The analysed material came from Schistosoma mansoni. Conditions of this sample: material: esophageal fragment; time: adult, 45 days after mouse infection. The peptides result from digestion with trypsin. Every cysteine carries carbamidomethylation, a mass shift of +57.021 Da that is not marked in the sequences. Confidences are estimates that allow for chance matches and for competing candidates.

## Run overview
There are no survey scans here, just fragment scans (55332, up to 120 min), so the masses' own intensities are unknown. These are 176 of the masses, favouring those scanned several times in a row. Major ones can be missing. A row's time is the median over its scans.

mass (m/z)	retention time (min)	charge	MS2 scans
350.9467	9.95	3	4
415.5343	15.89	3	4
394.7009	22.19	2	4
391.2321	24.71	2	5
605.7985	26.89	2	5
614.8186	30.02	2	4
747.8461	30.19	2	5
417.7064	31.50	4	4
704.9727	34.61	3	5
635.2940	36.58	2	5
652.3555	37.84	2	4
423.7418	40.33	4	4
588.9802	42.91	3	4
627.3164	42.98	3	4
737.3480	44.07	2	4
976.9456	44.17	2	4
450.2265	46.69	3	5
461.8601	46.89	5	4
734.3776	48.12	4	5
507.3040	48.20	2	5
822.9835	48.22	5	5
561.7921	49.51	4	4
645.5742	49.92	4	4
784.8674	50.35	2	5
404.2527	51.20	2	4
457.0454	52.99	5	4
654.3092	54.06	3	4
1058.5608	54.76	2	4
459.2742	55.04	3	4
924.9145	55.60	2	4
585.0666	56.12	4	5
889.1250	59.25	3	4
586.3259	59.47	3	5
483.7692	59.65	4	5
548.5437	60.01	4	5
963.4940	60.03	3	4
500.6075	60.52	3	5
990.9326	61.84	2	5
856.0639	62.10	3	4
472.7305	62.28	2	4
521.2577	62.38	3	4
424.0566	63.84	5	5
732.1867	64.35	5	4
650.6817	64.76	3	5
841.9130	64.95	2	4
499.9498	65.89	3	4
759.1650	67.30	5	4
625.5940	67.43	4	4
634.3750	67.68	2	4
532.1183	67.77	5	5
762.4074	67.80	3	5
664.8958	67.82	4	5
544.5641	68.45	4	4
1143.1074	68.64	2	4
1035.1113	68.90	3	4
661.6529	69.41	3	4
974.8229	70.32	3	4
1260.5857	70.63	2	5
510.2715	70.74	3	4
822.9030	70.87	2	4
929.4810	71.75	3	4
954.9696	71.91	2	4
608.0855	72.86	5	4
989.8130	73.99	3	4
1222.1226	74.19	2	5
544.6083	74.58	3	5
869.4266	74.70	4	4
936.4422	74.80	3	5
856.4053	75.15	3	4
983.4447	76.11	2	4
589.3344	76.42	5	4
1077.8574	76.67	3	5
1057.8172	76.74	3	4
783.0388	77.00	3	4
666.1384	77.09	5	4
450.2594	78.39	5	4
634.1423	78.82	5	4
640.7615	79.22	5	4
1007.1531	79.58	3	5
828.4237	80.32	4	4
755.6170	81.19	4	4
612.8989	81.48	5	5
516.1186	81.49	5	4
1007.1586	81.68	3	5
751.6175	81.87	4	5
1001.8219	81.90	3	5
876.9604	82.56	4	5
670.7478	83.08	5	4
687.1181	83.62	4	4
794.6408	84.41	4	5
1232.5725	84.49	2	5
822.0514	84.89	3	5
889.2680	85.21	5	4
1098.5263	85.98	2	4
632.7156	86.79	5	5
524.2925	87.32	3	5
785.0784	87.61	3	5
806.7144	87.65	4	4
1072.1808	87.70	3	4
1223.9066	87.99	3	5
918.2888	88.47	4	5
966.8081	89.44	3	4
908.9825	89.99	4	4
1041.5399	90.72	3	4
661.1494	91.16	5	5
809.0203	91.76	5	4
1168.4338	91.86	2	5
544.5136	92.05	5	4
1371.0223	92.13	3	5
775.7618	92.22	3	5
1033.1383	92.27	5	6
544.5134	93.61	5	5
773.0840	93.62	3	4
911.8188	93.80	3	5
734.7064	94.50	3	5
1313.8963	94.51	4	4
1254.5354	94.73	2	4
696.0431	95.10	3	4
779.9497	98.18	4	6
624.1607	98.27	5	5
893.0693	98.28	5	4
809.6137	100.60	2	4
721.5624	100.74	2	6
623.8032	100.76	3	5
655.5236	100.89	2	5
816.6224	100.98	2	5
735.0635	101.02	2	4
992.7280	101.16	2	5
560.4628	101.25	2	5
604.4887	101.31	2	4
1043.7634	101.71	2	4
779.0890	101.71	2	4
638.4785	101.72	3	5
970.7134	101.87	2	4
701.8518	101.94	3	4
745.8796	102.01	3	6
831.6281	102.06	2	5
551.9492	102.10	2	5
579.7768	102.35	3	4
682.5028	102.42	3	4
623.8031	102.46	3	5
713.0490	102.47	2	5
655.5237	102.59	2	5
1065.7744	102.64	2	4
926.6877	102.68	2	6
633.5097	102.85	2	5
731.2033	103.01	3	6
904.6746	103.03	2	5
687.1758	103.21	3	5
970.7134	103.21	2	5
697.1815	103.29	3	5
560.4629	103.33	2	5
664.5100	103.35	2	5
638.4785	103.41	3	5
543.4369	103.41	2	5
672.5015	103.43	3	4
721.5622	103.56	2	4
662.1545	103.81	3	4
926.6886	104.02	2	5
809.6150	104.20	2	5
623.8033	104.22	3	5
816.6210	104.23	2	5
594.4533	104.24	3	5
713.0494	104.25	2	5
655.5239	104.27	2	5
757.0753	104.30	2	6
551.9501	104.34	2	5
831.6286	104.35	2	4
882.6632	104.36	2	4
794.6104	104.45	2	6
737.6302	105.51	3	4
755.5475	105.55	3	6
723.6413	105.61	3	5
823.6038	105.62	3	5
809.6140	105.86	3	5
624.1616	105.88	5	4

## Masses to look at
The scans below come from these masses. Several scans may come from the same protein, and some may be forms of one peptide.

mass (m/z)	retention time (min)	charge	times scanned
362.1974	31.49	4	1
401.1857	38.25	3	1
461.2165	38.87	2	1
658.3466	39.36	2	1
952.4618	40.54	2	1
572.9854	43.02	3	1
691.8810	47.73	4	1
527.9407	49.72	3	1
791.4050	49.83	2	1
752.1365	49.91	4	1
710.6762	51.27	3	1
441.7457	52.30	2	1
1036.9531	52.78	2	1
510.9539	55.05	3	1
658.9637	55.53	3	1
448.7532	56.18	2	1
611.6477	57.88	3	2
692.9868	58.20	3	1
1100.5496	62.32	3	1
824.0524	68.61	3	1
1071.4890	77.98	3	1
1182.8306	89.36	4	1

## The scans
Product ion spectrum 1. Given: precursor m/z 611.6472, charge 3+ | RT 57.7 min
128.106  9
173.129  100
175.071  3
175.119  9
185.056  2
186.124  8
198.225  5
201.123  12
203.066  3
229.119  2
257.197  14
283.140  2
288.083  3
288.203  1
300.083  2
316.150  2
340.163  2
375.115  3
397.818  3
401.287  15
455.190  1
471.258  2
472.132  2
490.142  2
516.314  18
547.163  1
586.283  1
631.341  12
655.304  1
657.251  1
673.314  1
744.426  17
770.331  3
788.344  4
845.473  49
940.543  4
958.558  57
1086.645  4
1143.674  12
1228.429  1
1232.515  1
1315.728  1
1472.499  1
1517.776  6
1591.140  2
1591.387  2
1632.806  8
Marked peaks: 173.129 = a2; 958.558 = y8; 845.473 = y7; 516.314 = y4; 744.426 = y6; 401.287 = y3; 631.341 = y5; 1143.674 = y10; 201.123 = b2; 175.119 = y1; 1632.806 = y15; 186.124 = internal GK; 1517.776 = y14; 1086.645 = y9; 940.543 = y8-H2O; 203.066 = internal DS; 375.115 = internal DSDG; 288.083 = internal DGD; 175.071 = internal DS-CO; 316.150 = b3; 229.119 = internal ID; 185.056 = internal DS-H2O; 288.203 = y2; 1315.728 = y12
Candidate: SIDSDGDGKLTLDDLIR
Posterior probability: 0.99
Runners-up: none
From: Putative calmodulin-3 (CaM-3) (G4VR86)

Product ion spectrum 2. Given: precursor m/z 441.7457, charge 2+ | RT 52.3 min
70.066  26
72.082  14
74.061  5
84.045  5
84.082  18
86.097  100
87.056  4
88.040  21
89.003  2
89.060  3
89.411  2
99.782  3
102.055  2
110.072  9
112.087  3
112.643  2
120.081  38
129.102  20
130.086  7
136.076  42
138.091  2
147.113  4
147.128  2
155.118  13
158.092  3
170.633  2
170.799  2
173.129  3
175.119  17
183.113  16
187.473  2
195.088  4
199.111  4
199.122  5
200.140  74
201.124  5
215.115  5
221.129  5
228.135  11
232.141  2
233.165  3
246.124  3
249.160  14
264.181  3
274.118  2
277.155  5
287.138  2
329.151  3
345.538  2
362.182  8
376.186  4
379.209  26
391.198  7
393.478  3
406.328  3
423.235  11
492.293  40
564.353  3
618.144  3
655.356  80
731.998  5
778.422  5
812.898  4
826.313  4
Marked peaks: 86.097 = imm. L/I; 655.356 = y5; 200.140 = a2; 136.076 = imm. Y; 492.293 = y4; 120.081 = imm. F; 379.209 = y3; 175.119 = y1; 249.160 = internal LY-CO; 228.135 = b2; 362.182 = y3-NH3; 391.198 = b3; 215.115 = y2-NH3; 277.155 = internal LY; 87.056 = a1; 112.087 = imm. R-NH3; 158.092 = y1-NH3; 232.141 = y2
Candidate: NLYLFGR
Posterior probability: 0.99
Runners-up: none
From: SMP-LTD domain-containing protein (A0A5K4FBR7)

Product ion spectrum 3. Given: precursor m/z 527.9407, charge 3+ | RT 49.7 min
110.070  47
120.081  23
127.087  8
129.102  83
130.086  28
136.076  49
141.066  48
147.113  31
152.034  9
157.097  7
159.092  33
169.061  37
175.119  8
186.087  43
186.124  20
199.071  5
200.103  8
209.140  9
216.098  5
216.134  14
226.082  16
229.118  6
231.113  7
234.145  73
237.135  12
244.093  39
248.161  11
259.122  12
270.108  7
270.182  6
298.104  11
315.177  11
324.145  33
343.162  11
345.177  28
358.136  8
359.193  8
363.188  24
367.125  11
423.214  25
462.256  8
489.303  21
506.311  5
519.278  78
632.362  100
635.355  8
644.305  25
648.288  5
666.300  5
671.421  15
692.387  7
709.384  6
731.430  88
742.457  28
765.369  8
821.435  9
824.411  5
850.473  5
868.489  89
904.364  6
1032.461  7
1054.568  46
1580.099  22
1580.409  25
Marked peaks: 632.362 = y6; 868.489 = y8; 731.430 = y7; 129.102 = y1-H2O; 519.278 = y5; 234.145 = y2; 110.070 = imm. H; 1054.568 = y9; 186.087 = b2; 244.093 = internal NE; 169.061 = b2-NH3; 159.092 = imm. W; 324.145 = internal WH; 147.113 = y1; 345.177 = y3-H2O; 130.086 = y1-NH3; 423.214 = internal VWH; 363.188 = y3; 226.082 = internal NE-H2O; 216.134 = y2-H2O; 237.135 = internal HV; 298.104 = b3-NH3; 343.162 = internal ENV; 209.140 = internal HV-CO; 358.136 = internal NEN; 462.256 = y4; 157.097 = internal GV; 270.182 = internal VLG; 229.118 = internal VE; 850.473 = y8-H2O; 216.098 = internal NE-CO
Candidate: ANENVWHVLGVESK
Posterior probability: 0.99
Runners-up: none
From: Putative golgi reassembly stacking protein 2 (Grasp2) (A0A3Q0KSK0)

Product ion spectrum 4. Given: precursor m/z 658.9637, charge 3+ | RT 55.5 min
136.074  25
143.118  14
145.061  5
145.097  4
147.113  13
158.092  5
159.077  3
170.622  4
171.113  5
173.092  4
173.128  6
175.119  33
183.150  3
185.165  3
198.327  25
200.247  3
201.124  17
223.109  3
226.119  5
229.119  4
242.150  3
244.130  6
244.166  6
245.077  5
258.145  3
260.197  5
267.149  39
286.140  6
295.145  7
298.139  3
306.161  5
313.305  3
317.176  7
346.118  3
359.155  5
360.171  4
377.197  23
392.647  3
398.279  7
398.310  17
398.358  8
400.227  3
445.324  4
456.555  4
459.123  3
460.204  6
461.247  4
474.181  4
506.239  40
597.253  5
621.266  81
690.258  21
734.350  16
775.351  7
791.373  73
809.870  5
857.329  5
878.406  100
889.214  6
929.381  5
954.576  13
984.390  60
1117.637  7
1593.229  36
Marked peaks: 878.406 = y8; 621.266 = y5; 791.373 = y7; 984.390 = b8; 506.239 = y4; 267.149 = a2; 175.119 = y1; 377.197 = y3; 201.124 = internal IS; 734.350 = y6; 143.118 = internal GL-CO; 295.145 = b2; 286.140 = internal GLD; 460.204 = internal TDKD; 173.128 = internal IS-CO; 244.130 = internal DK; 306.161 = y2; 158.092 = y1-NH3; 245.077 = internal DE; 171.113 = internal GL; 359.155 = internal DKD; 145.061 = internal SG; 474.181 = internal DKDD; 360.171 = y3-NH3; 229.119 = internal DI; 258.145 = internal ISG
Candidate: FFTDKDDDISGLDEAMR
Posterior probability: 0.99
Runners-up: none
From: SMP-LTD domain-containing protein (A0A5K4FBR7)

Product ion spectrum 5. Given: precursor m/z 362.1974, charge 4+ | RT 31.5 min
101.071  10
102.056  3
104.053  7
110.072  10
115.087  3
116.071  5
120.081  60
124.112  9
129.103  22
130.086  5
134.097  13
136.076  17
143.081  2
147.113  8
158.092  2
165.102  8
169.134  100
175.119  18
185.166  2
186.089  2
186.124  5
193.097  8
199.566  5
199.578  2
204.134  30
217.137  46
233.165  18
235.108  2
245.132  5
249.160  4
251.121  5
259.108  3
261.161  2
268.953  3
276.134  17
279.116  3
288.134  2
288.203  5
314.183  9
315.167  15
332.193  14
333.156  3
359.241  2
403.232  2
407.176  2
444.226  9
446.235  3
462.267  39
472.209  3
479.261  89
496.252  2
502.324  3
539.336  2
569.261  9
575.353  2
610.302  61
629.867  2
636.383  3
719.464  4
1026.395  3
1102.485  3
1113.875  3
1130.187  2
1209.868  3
Marked peaks: no assignments
Candidate: no peptide assigned

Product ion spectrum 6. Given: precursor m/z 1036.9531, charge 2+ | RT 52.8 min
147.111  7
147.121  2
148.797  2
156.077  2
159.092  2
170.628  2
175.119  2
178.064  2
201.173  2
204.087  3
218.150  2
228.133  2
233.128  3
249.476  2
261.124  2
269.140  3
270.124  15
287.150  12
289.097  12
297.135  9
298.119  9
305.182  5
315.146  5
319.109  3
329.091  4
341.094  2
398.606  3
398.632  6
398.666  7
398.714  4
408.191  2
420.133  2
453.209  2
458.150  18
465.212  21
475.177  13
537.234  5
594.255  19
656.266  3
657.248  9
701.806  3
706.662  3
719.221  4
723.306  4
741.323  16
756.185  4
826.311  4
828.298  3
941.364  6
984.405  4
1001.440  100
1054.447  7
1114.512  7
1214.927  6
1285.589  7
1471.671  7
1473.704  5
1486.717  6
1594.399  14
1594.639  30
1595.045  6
Marked peaks: 1001.440 = y8; 465.212 = y4; 594.255 = y5; 458.150 = b3-NH3; 741.323 = y6; 475.177 = b3; 287.150 = a2; 289.097 = internal CQ; 298.119 = b2-NH3; 657.248 = b5-NH3; 297.135 = b2-H2O; 1114.512 = y9; 1054.447 = b9-H2O; 147.111 = y1; 1285.589 = y11; 941.364 = b8-H2O; 305.182 = y3; 315.146 = b2; 537.234 = internal PYFE; 984.405 = y8-NH3; 723.306 = y6-H2O; 656.266 = b5-H2O; 319.109 = internal CSA; 233.128 = internal PY-CO; 408.191 = internal PYF; 218.150 = y2; 261.124 = internal PY; 228.133 = internal NL; 159.092 = imm. W
Candidate: QWCQANGNLPYFECSAK
Posterior probability: 0.99
Runners-up: none
From: Putative rab9 and (G4V6R4)

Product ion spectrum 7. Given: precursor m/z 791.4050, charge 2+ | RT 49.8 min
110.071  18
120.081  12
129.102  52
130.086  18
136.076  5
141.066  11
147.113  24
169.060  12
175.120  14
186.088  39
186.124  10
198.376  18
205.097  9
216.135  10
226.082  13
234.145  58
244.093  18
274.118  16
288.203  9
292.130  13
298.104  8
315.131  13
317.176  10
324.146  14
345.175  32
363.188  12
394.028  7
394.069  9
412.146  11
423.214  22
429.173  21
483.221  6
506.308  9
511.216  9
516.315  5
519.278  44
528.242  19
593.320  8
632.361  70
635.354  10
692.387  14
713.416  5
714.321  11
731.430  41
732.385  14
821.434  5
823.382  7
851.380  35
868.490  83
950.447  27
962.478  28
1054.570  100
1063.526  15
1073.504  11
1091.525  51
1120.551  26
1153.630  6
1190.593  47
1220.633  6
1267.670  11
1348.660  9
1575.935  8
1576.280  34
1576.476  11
The same neutral mass as scan 3, in a different charge state and at about the same time. Recurring here: that scan's y1, y2, y3, y5, y6, y7, y8 and y9.
Marked peaks: 1054.570 = y9; 868.490 = y8; 632.361 = y6; 234.145 = y2; 129.102 = y1-H2O; 519.278 = y5; 731.430 = y7; 186.088 = b2; 851.380 = b7; 345.175 = y3-H2O; 950.447 = b8; 1120.551 = b10; 147.113 = y1; 423.214 = internal VWH; 429.173 = b4; 528.242 = b5; 110.071 = imm. H; 130.086 = y1-NH3; 244.093 = internal NE; 1063.526 = b9; 324.146 = internal WH; 315.131 = b3; 226.082 = internal NE-H2O; 363.188 = y3; 169.060 = b2-NH3; 412.146 = b4-NH3; 1267.670 = y11; 714.321 = b6; 216.135 = y2-H2O; 511.216 = b5-NH3; 1348.660 = b12; 298.104 = b3-NH3; 823.382 = a7; 1153.630 = y10; 713.416 = y7-H2O
Candidate: ANENVWHVLGVESK
Posterior probability: 0.99
Runners-up: none
From: Putative golgi reassembly stacking protein 2 (Grasp2) (A0A3Q0KSK0)

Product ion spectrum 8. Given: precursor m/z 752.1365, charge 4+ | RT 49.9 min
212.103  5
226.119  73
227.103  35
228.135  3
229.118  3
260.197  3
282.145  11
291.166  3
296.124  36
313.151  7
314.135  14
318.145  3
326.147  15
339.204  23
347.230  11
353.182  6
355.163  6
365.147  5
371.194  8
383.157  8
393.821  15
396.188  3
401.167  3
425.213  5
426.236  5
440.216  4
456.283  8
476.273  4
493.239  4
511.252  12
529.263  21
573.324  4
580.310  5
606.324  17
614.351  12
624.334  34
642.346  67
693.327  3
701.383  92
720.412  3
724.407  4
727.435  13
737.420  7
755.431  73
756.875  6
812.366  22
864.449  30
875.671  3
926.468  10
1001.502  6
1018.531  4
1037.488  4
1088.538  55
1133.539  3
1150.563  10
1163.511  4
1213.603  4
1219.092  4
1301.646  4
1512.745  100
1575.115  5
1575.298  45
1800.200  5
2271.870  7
Marked peaks: 1512.745 = y13; 701.383 = y6; 226.119 = internal PQ; 755.431 = b8; 642.346 = b7; 1088.538 = y9; 296.124 = internal PES-H2O; 227.103 = internal PE; 624.334 = b7-H2O; 864.449 = y7; 339.204 = internal PQL; 529.263 = internal PTTASA; 326.147 = internal PNN; 314.135 = internal PES; 727.435 = a8; 614.351 = a7; 347.230 = y3; 371.194 = internal PTTA; 737.420 = b8-H2O; 313.151 = internal SPQ; 756.875 = y13^2; 1001.502 = y8; 355.163 = internal PQE; 426.236 = internal SPQL; 425.213 = internal PNNV; 212.103 = internal PN; 1301.646 = y11; 476.273 = y4; 260.197 = y2; 401.167 = internal PESS
Candidate: IPTTASALPESSPQLPNNVSHYPQESLK
Posterior probability: 0.90
Runners-up: none
From: Putative golgi reassembly stacking protein 2 (Grasp2) (A0A3Q0KSK0)

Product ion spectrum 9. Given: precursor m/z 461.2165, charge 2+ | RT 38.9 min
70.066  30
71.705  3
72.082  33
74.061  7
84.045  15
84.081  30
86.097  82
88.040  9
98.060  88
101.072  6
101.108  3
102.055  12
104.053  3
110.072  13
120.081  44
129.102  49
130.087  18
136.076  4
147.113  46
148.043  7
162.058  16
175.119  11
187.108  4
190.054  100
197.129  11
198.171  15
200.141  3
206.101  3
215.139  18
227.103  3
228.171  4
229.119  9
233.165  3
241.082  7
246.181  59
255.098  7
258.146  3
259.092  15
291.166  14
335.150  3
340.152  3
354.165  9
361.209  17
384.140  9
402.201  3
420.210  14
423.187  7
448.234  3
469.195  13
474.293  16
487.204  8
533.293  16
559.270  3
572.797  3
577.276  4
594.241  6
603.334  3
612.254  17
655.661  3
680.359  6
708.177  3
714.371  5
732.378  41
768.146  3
Marked peaks: 190.054 = b1; 86.097 = imm. L/I; 246.181 = y2; 129.102 = y1-H2O; 147.113 = y1; 732.378 = y6; 72.082 = imm. V; 84.081 = imm. K-NH3; 130.087 = y1-NH3; 612.254 = b5-CH4SO; 361.209 = y3; 162.058 = a1; 474.293 = y4; 259.092 = internal EE; 84.045 = imm. E-H2O; 102.055 = imm. E; 384.140 = b3-CH4SO; 88.040 = imm. D; 229.119 = internal LD; 487.204 = internal EELD; 255.098 = b2-CH4SO; 241.082 = internal EE-H2O; 714.371 = y6-H2O; 228.171 = y2-H2O; 603.334 = y5; 104.053 = imm. M; 101.108 = imm. K
Candidate: [+42.0106]-M[+15.9949]EELDVK
Posterior probability: 0.99
Runners-up: none
From: Putative calmodulin-3 (CaM-3) (G4VR86)
Further peaks fit a co-eluting peptide: EIFLESGK [z=2] - 291.166 = y3; 420.210 = y4; 533.293 = y5; 680.359 = y6

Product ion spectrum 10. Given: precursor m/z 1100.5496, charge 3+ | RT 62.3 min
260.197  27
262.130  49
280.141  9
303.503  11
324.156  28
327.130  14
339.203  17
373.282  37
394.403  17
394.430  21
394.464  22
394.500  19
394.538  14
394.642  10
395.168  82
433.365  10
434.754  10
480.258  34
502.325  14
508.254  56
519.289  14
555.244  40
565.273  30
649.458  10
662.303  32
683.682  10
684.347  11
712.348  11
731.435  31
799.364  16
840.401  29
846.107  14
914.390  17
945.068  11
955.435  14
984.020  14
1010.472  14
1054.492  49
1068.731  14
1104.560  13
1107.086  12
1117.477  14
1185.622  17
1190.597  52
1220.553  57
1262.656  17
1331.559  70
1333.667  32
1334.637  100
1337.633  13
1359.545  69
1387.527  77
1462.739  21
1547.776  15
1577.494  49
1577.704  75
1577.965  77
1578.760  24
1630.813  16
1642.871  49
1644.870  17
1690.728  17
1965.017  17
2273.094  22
Marked peaks: no assignments
Candidate: unknown

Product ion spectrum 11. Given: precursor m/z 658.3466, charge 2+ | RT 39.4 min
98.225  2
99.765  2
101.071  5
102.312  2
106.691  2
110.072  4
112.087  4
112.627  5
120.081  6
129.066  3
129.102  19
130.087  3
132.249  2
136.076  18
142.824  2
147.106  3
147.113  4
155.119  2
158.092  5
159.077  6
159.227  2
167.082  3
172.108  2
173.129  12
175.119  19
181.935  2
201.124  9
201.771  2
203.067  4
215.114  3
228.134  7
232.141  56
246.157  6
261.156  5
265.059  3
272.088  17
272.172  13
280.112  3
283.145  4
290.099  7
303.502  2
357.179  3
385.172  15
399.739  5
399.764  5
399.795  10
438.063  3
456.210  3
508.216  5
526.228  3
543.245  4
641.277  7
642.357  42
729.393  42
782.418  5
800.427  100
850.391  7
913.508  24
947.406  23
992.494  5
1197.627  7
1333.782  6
Marked peaks: 800.427 = y8; 642.357 = y6; 729.393 = y7; 913.508 = y9; 175.119 = y1; 272.088 = b3-H2O; 385.172 = b4-H2O; 173.129 = internal SL-CO; 201.124 = internal SL; 290.099 = b3; 159.077 = internal AS; 158.092 = y1-NH3; 782.418 = y8-H2O; 203.067 = b2; 112.087 = imm. R-NH3
Candidate: SDSLIASPPSSVR
Posterior probability: 0.99
Runners-up: none
From: DMAP-interaction domain-containing protein (A0A5K4F5A0)

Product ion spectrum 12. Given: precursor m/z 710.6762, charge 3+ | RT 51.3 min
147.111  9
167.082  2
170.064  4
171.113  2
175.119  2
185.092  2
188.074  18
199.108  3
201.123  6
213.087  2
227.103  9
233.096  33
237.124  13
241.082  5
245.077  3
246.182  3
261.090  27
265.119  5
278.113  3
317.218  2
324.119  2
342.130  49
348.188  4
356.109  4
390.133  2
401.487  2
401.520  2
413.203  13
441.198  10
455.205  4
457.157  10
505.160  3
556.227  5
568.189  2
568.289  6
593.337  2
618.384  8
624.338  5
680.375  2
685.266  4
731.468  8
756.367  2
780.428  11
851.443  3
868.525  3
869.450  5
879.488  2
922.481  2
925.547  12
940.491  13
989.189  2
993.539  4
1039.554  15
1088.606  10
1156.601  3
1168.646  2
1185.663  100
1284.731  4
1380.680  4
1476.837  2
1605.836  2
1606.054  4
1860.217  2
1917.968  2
Marked peaks: 1185.663 = y11; 342.130 = internal EDP; 233.096 = a2; 261.090 = b2; 925.547 = y9; 457.157 = internal DPED; 441.198 = internal PEDV; 1088.606 = y10; 147.111 = y1; 227.103 = internal PE; 618.384 = y6; 731.468 = y7; 201.123 = internal SL; 568.289 = internal PYGHI; 455.205 = internal PYGH; 1284.731 = y12; 199.108 = internal PE-CO; 868.525 = y8; 505.160 = b4; 246.182 = y2; 245.077 = internal ED; 324.119 = internal EDP-H2O; 1168.646 = y11-NH3; 390.133 = b3; 317.218 = y3; 593.337 = y11^2; 185.092 = internal DP-CO; 171.113 = internal AV; 213.087 = internal DP
Candidate: MEEDPEDVPYGHITSLAVK
Posterior probability: 0.99
Runners-up: none
From: N-terminal amino-acid N(alpha)-acetyltransferase NatA (A0A5K4EDV6)

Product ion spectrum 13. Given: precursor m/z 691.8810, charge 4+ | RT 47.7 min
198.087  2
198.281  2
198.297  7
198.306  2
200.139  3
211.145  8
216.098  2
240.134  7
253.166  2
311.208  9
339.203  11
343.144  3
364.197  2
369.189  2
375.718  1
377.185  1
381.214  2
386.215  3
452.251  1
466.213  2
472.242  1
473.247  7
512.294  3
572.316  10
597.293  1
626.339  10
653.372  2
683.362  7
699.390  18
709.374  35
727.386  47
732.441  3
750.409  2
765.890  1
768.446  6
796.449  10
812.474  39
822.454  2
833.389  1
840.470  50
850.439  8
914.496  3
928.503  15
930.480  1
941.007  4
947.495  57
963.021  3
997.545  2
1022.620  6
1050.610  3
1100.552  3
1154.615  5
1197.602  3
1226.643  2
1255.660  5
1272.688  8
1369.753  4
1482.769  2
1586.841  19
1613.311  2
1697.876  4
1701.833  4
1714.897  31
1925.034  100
Marked peaks: 1925.034 = y17; 840.470 = b7; 727.386 = b6; 812.474 = a7; 709.374 = b6-H2O; 1714.897 = y15; 1586.841 = y14; 699.390 = a6; 928.503 = y8; 339.203 = internal PIQ; 626.339 = b5; 211.145 = internal IP; 1272.688 = y11; 1255.660 = y11-NH3; 1154.615 = y10-NH3; 1697.876 = y15-NH3; 914.496 = y16^2; 512.294 = b4; 963.021 = y17^2; 1050.610 = b9; 364.197 = b6^2; 216.098 = internal NT; 253.166 = b2-NH3; 822.454 = b7-H2O; 1482.769 = y13-NH3; 750.409 = y13^2; 198.087 = internal NT-H2O
Candidate: IRNQNTIPIQSNITSRPLATNAWR
Posterior probability: 0.90
Runners-up: none
From: TIR domain-containing protein (A0A5K4F3K7)

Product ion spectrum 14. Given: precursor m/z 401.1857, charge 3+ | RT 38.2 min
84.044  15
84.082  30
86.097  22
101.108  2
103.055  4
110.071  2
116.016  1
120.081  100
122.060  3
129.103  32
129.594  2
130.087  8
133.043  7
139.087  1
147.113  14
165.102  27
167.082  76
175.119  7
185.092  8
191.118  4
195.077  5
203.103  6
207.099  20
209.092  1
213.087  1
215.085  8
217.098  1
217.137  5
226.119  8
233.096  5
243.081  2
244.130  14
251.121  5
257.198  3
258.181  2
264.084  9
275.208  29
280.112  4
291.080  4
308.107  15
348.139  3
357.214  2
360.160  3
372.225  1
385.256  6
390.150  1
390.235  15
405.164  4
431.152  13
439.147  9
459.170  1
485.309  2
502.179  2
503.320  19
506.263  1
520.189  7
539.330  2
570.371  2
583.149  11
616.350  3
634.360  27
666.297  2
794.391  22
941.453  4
Marked peaks: 120.081 = imm. F; 129.103 = y1-H2O; 84.082 = imm. K-NH3; 275.208 = y2; 634.360 = y5; 86.097 = imm. L/I; 794.391 = y6; 503.320 = y4; 84.044 = imm. E-H2O; 390.235 = y3; 308.107 = internal FC; 244.130 = internal DK; 147.113 = y1; 439.147 = internal MFC; 130.087 = y1-NH3; 133.043 = imm. C(cam); 520.189 = internal CMID; 233.096 = a2; 280.112 = internal FC-CO; 405.164 = internal CMI; 941.453 = y7; 257.198 = y2-H2O; 360.160 = internal MID; 616.350 = y5-H2O; 243.081 = b2-H2O; 258.181 = y2-NH3; 357.214 = internal IDK; 129.594 = y2-NH3^2; 101.108 = imm. K; 485.309 = y4-H2O; 372.225 = y3-H2O; 390.150 = b3-H2O
Candidate: EMFCMIDKK
Posterior probability: 0.99
Runners-up: none
From: Putative calmodulin-3 (CaM-3) (G4VR86)

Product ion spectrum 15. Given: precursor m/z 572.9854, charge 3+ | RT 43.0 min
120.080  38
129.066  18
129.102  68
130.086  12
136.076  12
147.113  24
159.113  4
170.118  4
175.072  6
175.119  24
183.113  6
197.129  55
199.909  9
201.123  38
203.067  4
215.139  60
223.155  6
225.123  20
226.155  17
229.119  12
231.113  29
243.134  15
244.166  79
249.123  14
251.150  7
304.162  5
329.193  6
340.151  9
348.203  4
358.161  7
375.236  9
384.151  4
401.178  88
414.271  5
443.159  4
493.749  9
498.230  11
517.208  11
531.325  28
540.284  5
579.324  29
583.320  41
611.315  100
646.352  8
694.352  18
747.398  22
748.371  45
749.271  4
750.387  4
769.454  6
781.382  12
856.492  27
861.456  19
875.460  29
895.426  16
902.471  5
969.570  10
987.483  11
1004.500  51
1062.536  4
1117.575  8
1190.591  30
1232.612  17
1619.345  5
Marked peaks: 611.315 = b5; 401.178 = b3; 244.166 = y2; 129.102 = y1-H2O; 748.371 = b6; 583.320 = a5; 1190.591 = b10; 856.492 = y8; 147.113 = y1; 861.456 = b7; 226.155 = y2-H2O; 130.086 = y1-NH3; 498.230 = b4; 969.570 = y9; 769.454 = y7; 414.271 = y4; 1062.536 = b9; 384.151 = b3-NH3; 348.203 = internal PIH
Candidate: REDPIHLSNQIGLPK
Posterior probability: 0.99
Runners-up: none
From: TIR domain-containing protein (A0A5K4F3K7)
Further peaks fit a co-eluting peptide: EIEIDIEQTDKVER [z=3] - 175.119 = y1; 243.134 = b2; 304.162 = y2; 531.325 = y4; 646.352 = y5; 747.398 = y6; 875.460 = y7; 1004.500 = y8; 1232.612 = y10

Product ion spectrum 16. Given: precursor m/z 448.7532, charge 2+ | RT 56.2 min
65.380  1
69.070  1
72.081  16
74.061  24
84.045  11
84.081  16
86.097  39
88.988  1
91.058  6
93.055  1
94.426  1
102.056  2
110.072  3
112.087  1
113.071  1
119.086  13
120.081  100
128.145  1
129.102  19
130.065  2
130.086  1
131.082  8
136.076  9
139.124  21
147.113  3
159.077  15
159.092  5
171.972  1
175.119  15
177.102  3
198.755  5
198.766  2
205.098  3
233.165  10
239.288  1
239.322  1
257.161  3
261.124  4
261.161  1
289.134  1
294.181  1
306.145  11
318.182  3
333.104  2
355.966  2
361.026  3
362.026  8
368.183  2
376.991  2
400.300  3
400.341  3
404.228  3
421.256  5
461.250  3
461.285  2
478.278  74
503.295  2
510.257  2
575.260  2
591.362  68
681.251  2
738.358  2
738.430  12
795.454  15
Marked peaks: 120.081 = imm. F; 478.278 = y4; 591.362 = y5; 86.097 = imm. L/I; 74.061 = a1; 72.081 = imm. V; 175.119 = y1; 795.454 = y7; 159.077 = b2; 738.430 = y6; 306.145 = b3; 233.165 = internal FL-CO; 131.082 = a2; 421.256 = y3; 318.182 = internal GFL; 177.102 = internal GF-CO; 257.161 = y2-NH3; 205.098 = internal GF; 461.250 = y4-NH3; 404.228 = y3-NH3; 261.161 = internal FL; 112.087 = imm. R-NH3
Candidate: TGFLGFVR
Posterior probability: 0.99
Runners-up: none
From: DMAP-interaction domain-containing protein (A0A5K4F5A0)

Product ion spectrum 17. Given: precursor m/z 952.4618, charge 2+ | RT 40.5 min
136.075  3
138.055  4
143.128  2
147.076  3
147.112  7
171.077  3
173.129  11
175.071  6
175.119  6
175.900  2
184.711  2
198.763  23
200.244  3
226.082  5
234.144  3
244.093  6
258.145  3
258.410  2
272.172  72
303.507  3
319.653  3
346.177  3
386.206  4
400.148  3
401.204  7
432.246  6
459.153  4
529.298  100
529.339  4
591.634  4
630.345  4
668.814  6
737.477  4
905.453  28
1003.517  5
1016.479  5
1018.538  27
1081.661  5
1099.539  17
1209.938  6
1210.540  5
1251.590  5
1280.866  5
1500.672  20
Marked peaks: 529.298 = y5; 905.453 = y9; 1018.538 = y10; 147.112 = y1; 175.071 = b2; 432.246 = y4; 244.093 = b3-H2O; 630.345 = y6; 234.144 = y2; 136.075 = imm. Y; 147.076 = a2
Candidate: SSSSSSSYLLSSTTPPTSK
Posterior probability: 0.90
Runners-up: none
From: Rho-GAP domain-containing protein (A0A3Q0KNL3)

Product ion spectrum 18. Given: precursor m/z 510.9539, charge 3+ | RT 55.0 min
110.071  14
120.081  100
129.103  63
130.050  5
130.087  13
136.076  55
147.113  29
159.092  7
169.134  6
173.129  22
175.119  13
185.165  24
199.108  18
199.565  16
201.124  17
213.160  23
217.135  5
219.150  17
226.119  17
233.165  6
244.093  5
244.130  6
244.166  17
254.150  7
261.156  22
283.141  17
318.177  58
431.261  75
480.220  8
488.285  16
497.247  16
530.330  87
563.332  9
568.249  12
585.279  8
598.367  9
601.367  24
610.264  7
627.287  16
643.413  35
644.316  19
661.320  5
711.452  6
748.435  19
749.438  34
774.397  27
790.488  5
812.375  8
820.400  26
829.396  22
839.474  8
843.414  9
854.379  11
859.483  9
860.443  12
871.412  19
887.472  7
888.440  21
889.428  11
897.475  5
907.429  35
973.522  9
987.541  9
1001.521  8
Marked peaks: 120.081 = imm. F; 530.330 = y5; 431.261 = y4; 129.103 = y1-H2O; 318.177 = y3; 643.413 = y6; 147.113 = y1; 774.397 = internal PERFPF; 185.165 = internal IV-CO; 213.160 = internal IV; 261.156 = y2; 888.440 = b7; 871.412 = b7-NH3; 644.316 = b5; 627.287 = b5-NH3; 497.247 = b4; 130.087 = y1-NH3; 860.443 = a7; 973.522 = a8; 480.220 = b4-NH3; 1001.521 = b8; 244.130 = y2-NH3; 790.488 = y7
Candidate: NPERFPFIVIGNK
Posterior probability: 0.99
Runners-up: none
From: Putative rab9 and (G4V6R4)

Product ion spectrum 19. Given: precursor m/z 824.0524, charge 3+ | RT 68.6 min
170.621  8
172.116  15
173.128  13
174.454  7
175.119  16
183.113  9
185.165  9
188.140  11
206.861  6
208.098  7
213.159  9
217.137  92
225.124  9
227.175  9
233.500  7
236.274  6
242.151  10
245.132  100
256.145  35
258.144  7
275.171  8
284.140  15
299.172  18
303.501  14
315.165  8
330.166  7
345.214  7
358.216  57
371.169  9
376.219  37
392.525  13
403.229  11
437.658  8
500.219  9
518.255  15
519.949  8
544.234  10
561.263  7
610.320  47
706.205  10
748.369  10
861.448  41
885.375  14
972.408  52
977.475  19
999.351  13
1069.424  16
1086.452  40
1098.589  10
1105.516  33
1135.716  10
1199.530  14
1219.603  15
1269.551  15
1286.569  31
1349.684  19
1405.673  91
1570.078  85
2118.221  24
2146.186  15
Marked peaks: 245.132 = b2; 217.137 = a2; 358.216 = b3; 972.408 = y8; 610.320 = y5; 1086.452 = y9; 376.219 = y3; 256.145 = internal PW-CO; 1286.569 = y11; 1069.424 = y9-NH3; 1269.551 = y11-NH3; 284.140 = internal PW; 1199.530 = y10; 885.375 = y7; 185.165 = internal LV-CO; 371.169 = internal PWS; 227.175 = internal LL; 213.159 = internal LV; 275.171 = y2; 315.165 = internal SLN; 258.144 = y2-NH3
Candidate: MLLVADGSNPWSLNSCDSFTQK
Posterior probability: 0.90
Runners-up: none
From: DMAP-interaction domain-containing protein (A0A5K4F5A0)
Further peaks fit a co-eluting peptide: LQGELEDLMVDVER [z=2] - 175.119 = y1; 242.151 = b2; 299.172 = b3; 403.229 = y3; 518.255 = y4; 748.369 = y6; 861.448 = y7; 1105.516 = y9

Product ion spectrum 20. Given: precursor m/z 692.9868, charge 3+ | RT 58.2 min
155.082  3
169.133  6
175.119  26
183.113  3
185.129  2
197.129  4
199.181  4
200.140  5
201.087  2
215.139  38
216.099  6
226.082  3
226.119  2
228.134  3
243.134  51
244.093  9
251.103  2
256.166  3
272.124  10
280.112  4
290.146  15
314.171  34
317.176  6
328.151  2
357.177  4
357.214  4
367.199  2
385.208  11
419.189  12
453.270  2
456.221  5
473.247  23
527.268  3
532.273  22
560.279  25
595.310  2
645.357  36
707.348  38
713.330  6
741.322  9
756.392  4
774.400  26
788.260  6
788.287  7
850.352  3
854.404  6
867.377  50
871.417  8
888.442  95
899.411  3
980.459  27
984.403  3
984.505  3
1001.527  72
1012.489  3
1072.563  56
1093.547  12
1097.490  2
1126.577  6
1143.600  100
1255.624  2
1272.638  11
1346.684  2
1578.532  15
Marked peaks: 867.377 = y7; 707.348 = y6; 980.459 = y8; 175.119 = y1; 560.279 = y5; 473.247 = y4; 1093.547 = y9; 1272.638 = y11-NH3; 272.124 = internal SPS; 244.093 = b2; 788.287 = b7; 216.099 = a2; 456.221 = y4-NH3; 226.082 = b2-H2O; 984.403 = b9; 850.352 = y7-NH3; 1097.490 = b10; 328.151 = internal EPT; 1346.684 = y12
Candidate: NEPTECGPVLLCFSPSNR
Posterior probability: 0.99
Runners-up: none
From: TIR domain-containing protein (A0A5K4F3K7)

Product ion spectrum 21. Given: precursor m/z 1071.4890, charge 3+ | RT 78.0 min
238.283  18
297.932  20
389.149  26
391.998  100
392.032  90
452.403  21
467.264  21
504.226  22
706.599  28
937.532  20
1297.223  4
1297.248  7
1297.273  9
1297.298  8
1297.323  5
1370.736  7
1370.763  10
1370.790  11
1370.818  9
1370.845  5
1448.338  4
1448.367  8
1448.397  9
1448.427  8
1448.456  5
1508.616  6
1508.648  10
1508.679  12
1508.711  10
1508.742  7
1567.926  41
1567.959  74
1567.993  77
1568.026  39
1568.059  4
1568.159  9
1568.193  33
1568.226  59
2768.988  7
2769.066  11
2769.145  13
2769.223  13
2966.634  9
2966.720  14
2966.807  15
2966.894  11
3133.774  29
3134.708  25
Marked peaks: no assignments
Candidate: no peptide assigned

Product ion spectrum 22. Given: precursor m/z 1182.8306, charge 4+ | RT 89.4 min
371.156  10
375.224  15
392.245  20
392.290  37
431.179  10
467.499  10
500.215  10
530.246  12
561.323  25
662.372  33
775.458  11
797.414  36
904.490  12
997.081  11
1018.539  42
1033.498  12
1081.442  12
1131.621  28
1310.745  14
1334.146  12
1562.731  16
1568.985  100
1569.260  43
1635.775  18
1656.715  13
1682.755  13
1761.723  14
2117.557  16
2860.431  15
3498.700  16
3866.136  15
Marked peaks: no assignments
Candidate: no peptide assigned

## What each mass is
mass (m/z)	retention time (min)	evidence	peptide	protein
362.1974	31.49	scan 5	no label	-
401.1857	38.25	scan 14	EMFCMIDKK	Putative calmodulin-3 (CaM-3) (G4VR86)
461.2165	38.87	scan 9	[+42.0106]-M[+15.9949]EELDVK	Putative calmodulin-3 (CaM-3) (G4VR86)
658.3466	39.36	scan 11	SDSLIASPPSSVR	DMAP-interaction domain-containing protein (A0A5K4F5A0)
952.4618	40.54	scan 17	SSSSSSSYLLSSTTPPTSK	Rho-GAP domain-containing protein (A0A3Q0KNL3)
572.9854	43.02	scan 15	REDPIHLSNQIGLPK	TIR domain-containing protein (A0A5K4F3K7)
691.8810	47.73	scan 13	IRNQNTIPIQSNITSRPLATNAWR	TIR domain-containing protein (A0A5K4F3K7)
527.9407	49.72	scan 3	ANENVWHVLGVESK	Putative golgi reassembly stacking protein 2 (Grasp2) (A0A3Q0KSK0)
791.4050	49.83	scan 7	ANENVWHVLGVESK	Putative golgi reassembly stacking protein 2 (Grasp2) (A0A3Q0KSK0)
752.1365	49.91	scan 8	IPTTASALPESSPQLPNNVSHYPQESLK	Putative golgi reassembly stacking protein 2 (Grasp2) (A0A3Q0KSK0)
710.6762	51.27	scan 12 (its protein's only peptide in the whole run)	MEEDPEDVPYGHITSLAVK	N-terminal amino-acid N(alpha)-acetyltransferase NatA (A0A5K4EDV6) (rests on one peptide)
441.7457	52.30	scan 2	NLYLFGR	SMP-LTD domain-containing protein (A0A5K4FBR7)
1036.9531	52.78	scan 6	QWCQANGNLPYFECSAK	Putative rab9 and (G4V6R4)
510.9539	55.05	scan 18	NPERFPFIVIGNK	Putative rab9 and (G4V6R4)
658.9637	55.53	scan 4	FFTDKDDDISGLDEAMR	SMP-LTD domain-containing protein (A0A5K4FBR7)
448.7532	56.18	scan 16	TGFLGFVR	DMAP-interaction domain-containing protein (A0A5K4F5A0)
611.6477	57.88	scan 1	SIDSDGDGKLTLDDLIR	Putative calmodulin-3 (CaM-3) (G4VR86)
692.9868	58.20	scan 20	NEPTECGPVLLCFSPSNR	TIR domain-containing protein (A0A5K4F3K7)
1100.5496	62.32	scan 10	no label	-
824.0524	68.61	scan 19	MLLVADGSNPWSLNSCDSFTQK	DMAP-interaction domain-containing protein (A0A5K4F5A0)
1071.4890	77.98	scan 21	no label	-
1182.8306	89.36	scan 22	no label	-

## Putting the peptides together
- Scans 1, 9 and 14: 3 peptides of Putative calmodulin-3 (CaM-3) (G4VR86). These scans cover residues 1-16 and 48-64 of its 73 residues.
- Scans 2 and 4: 2 peptides of SMP-LTD domain-containing protein (A0A5K4FBR7). These scans cover residues 30-46 and 727-733 of its 1266 residues.
- Scans 3, 7 and 8: 2 peptides of Putative golgi reassembly stacking protein 2 (Grasp2) (A0A3Q0KSK0). These scans cover residues 108-121 and 202-229 of its 427 residues.
- Scans 6 and 18: 2 peptides of Putative rab9 and (G4V6R4). These scans cover residues 114-126 and 141-157 of its 205 residues.
- Scans 11, 16 and 19: 3 peptides of DMAP-interaction domain-containing protein (A0A5K4F5A0). These scans cover residues 811-832, 877-889 and 1733-1740 of its 1874 residues.
- Scans 13, 15 and 20: 3 peptides of TIR domain-containing protein (A0A5K4F3K7). These scans cover residues 45-62 and 270-308 of its 420 residues.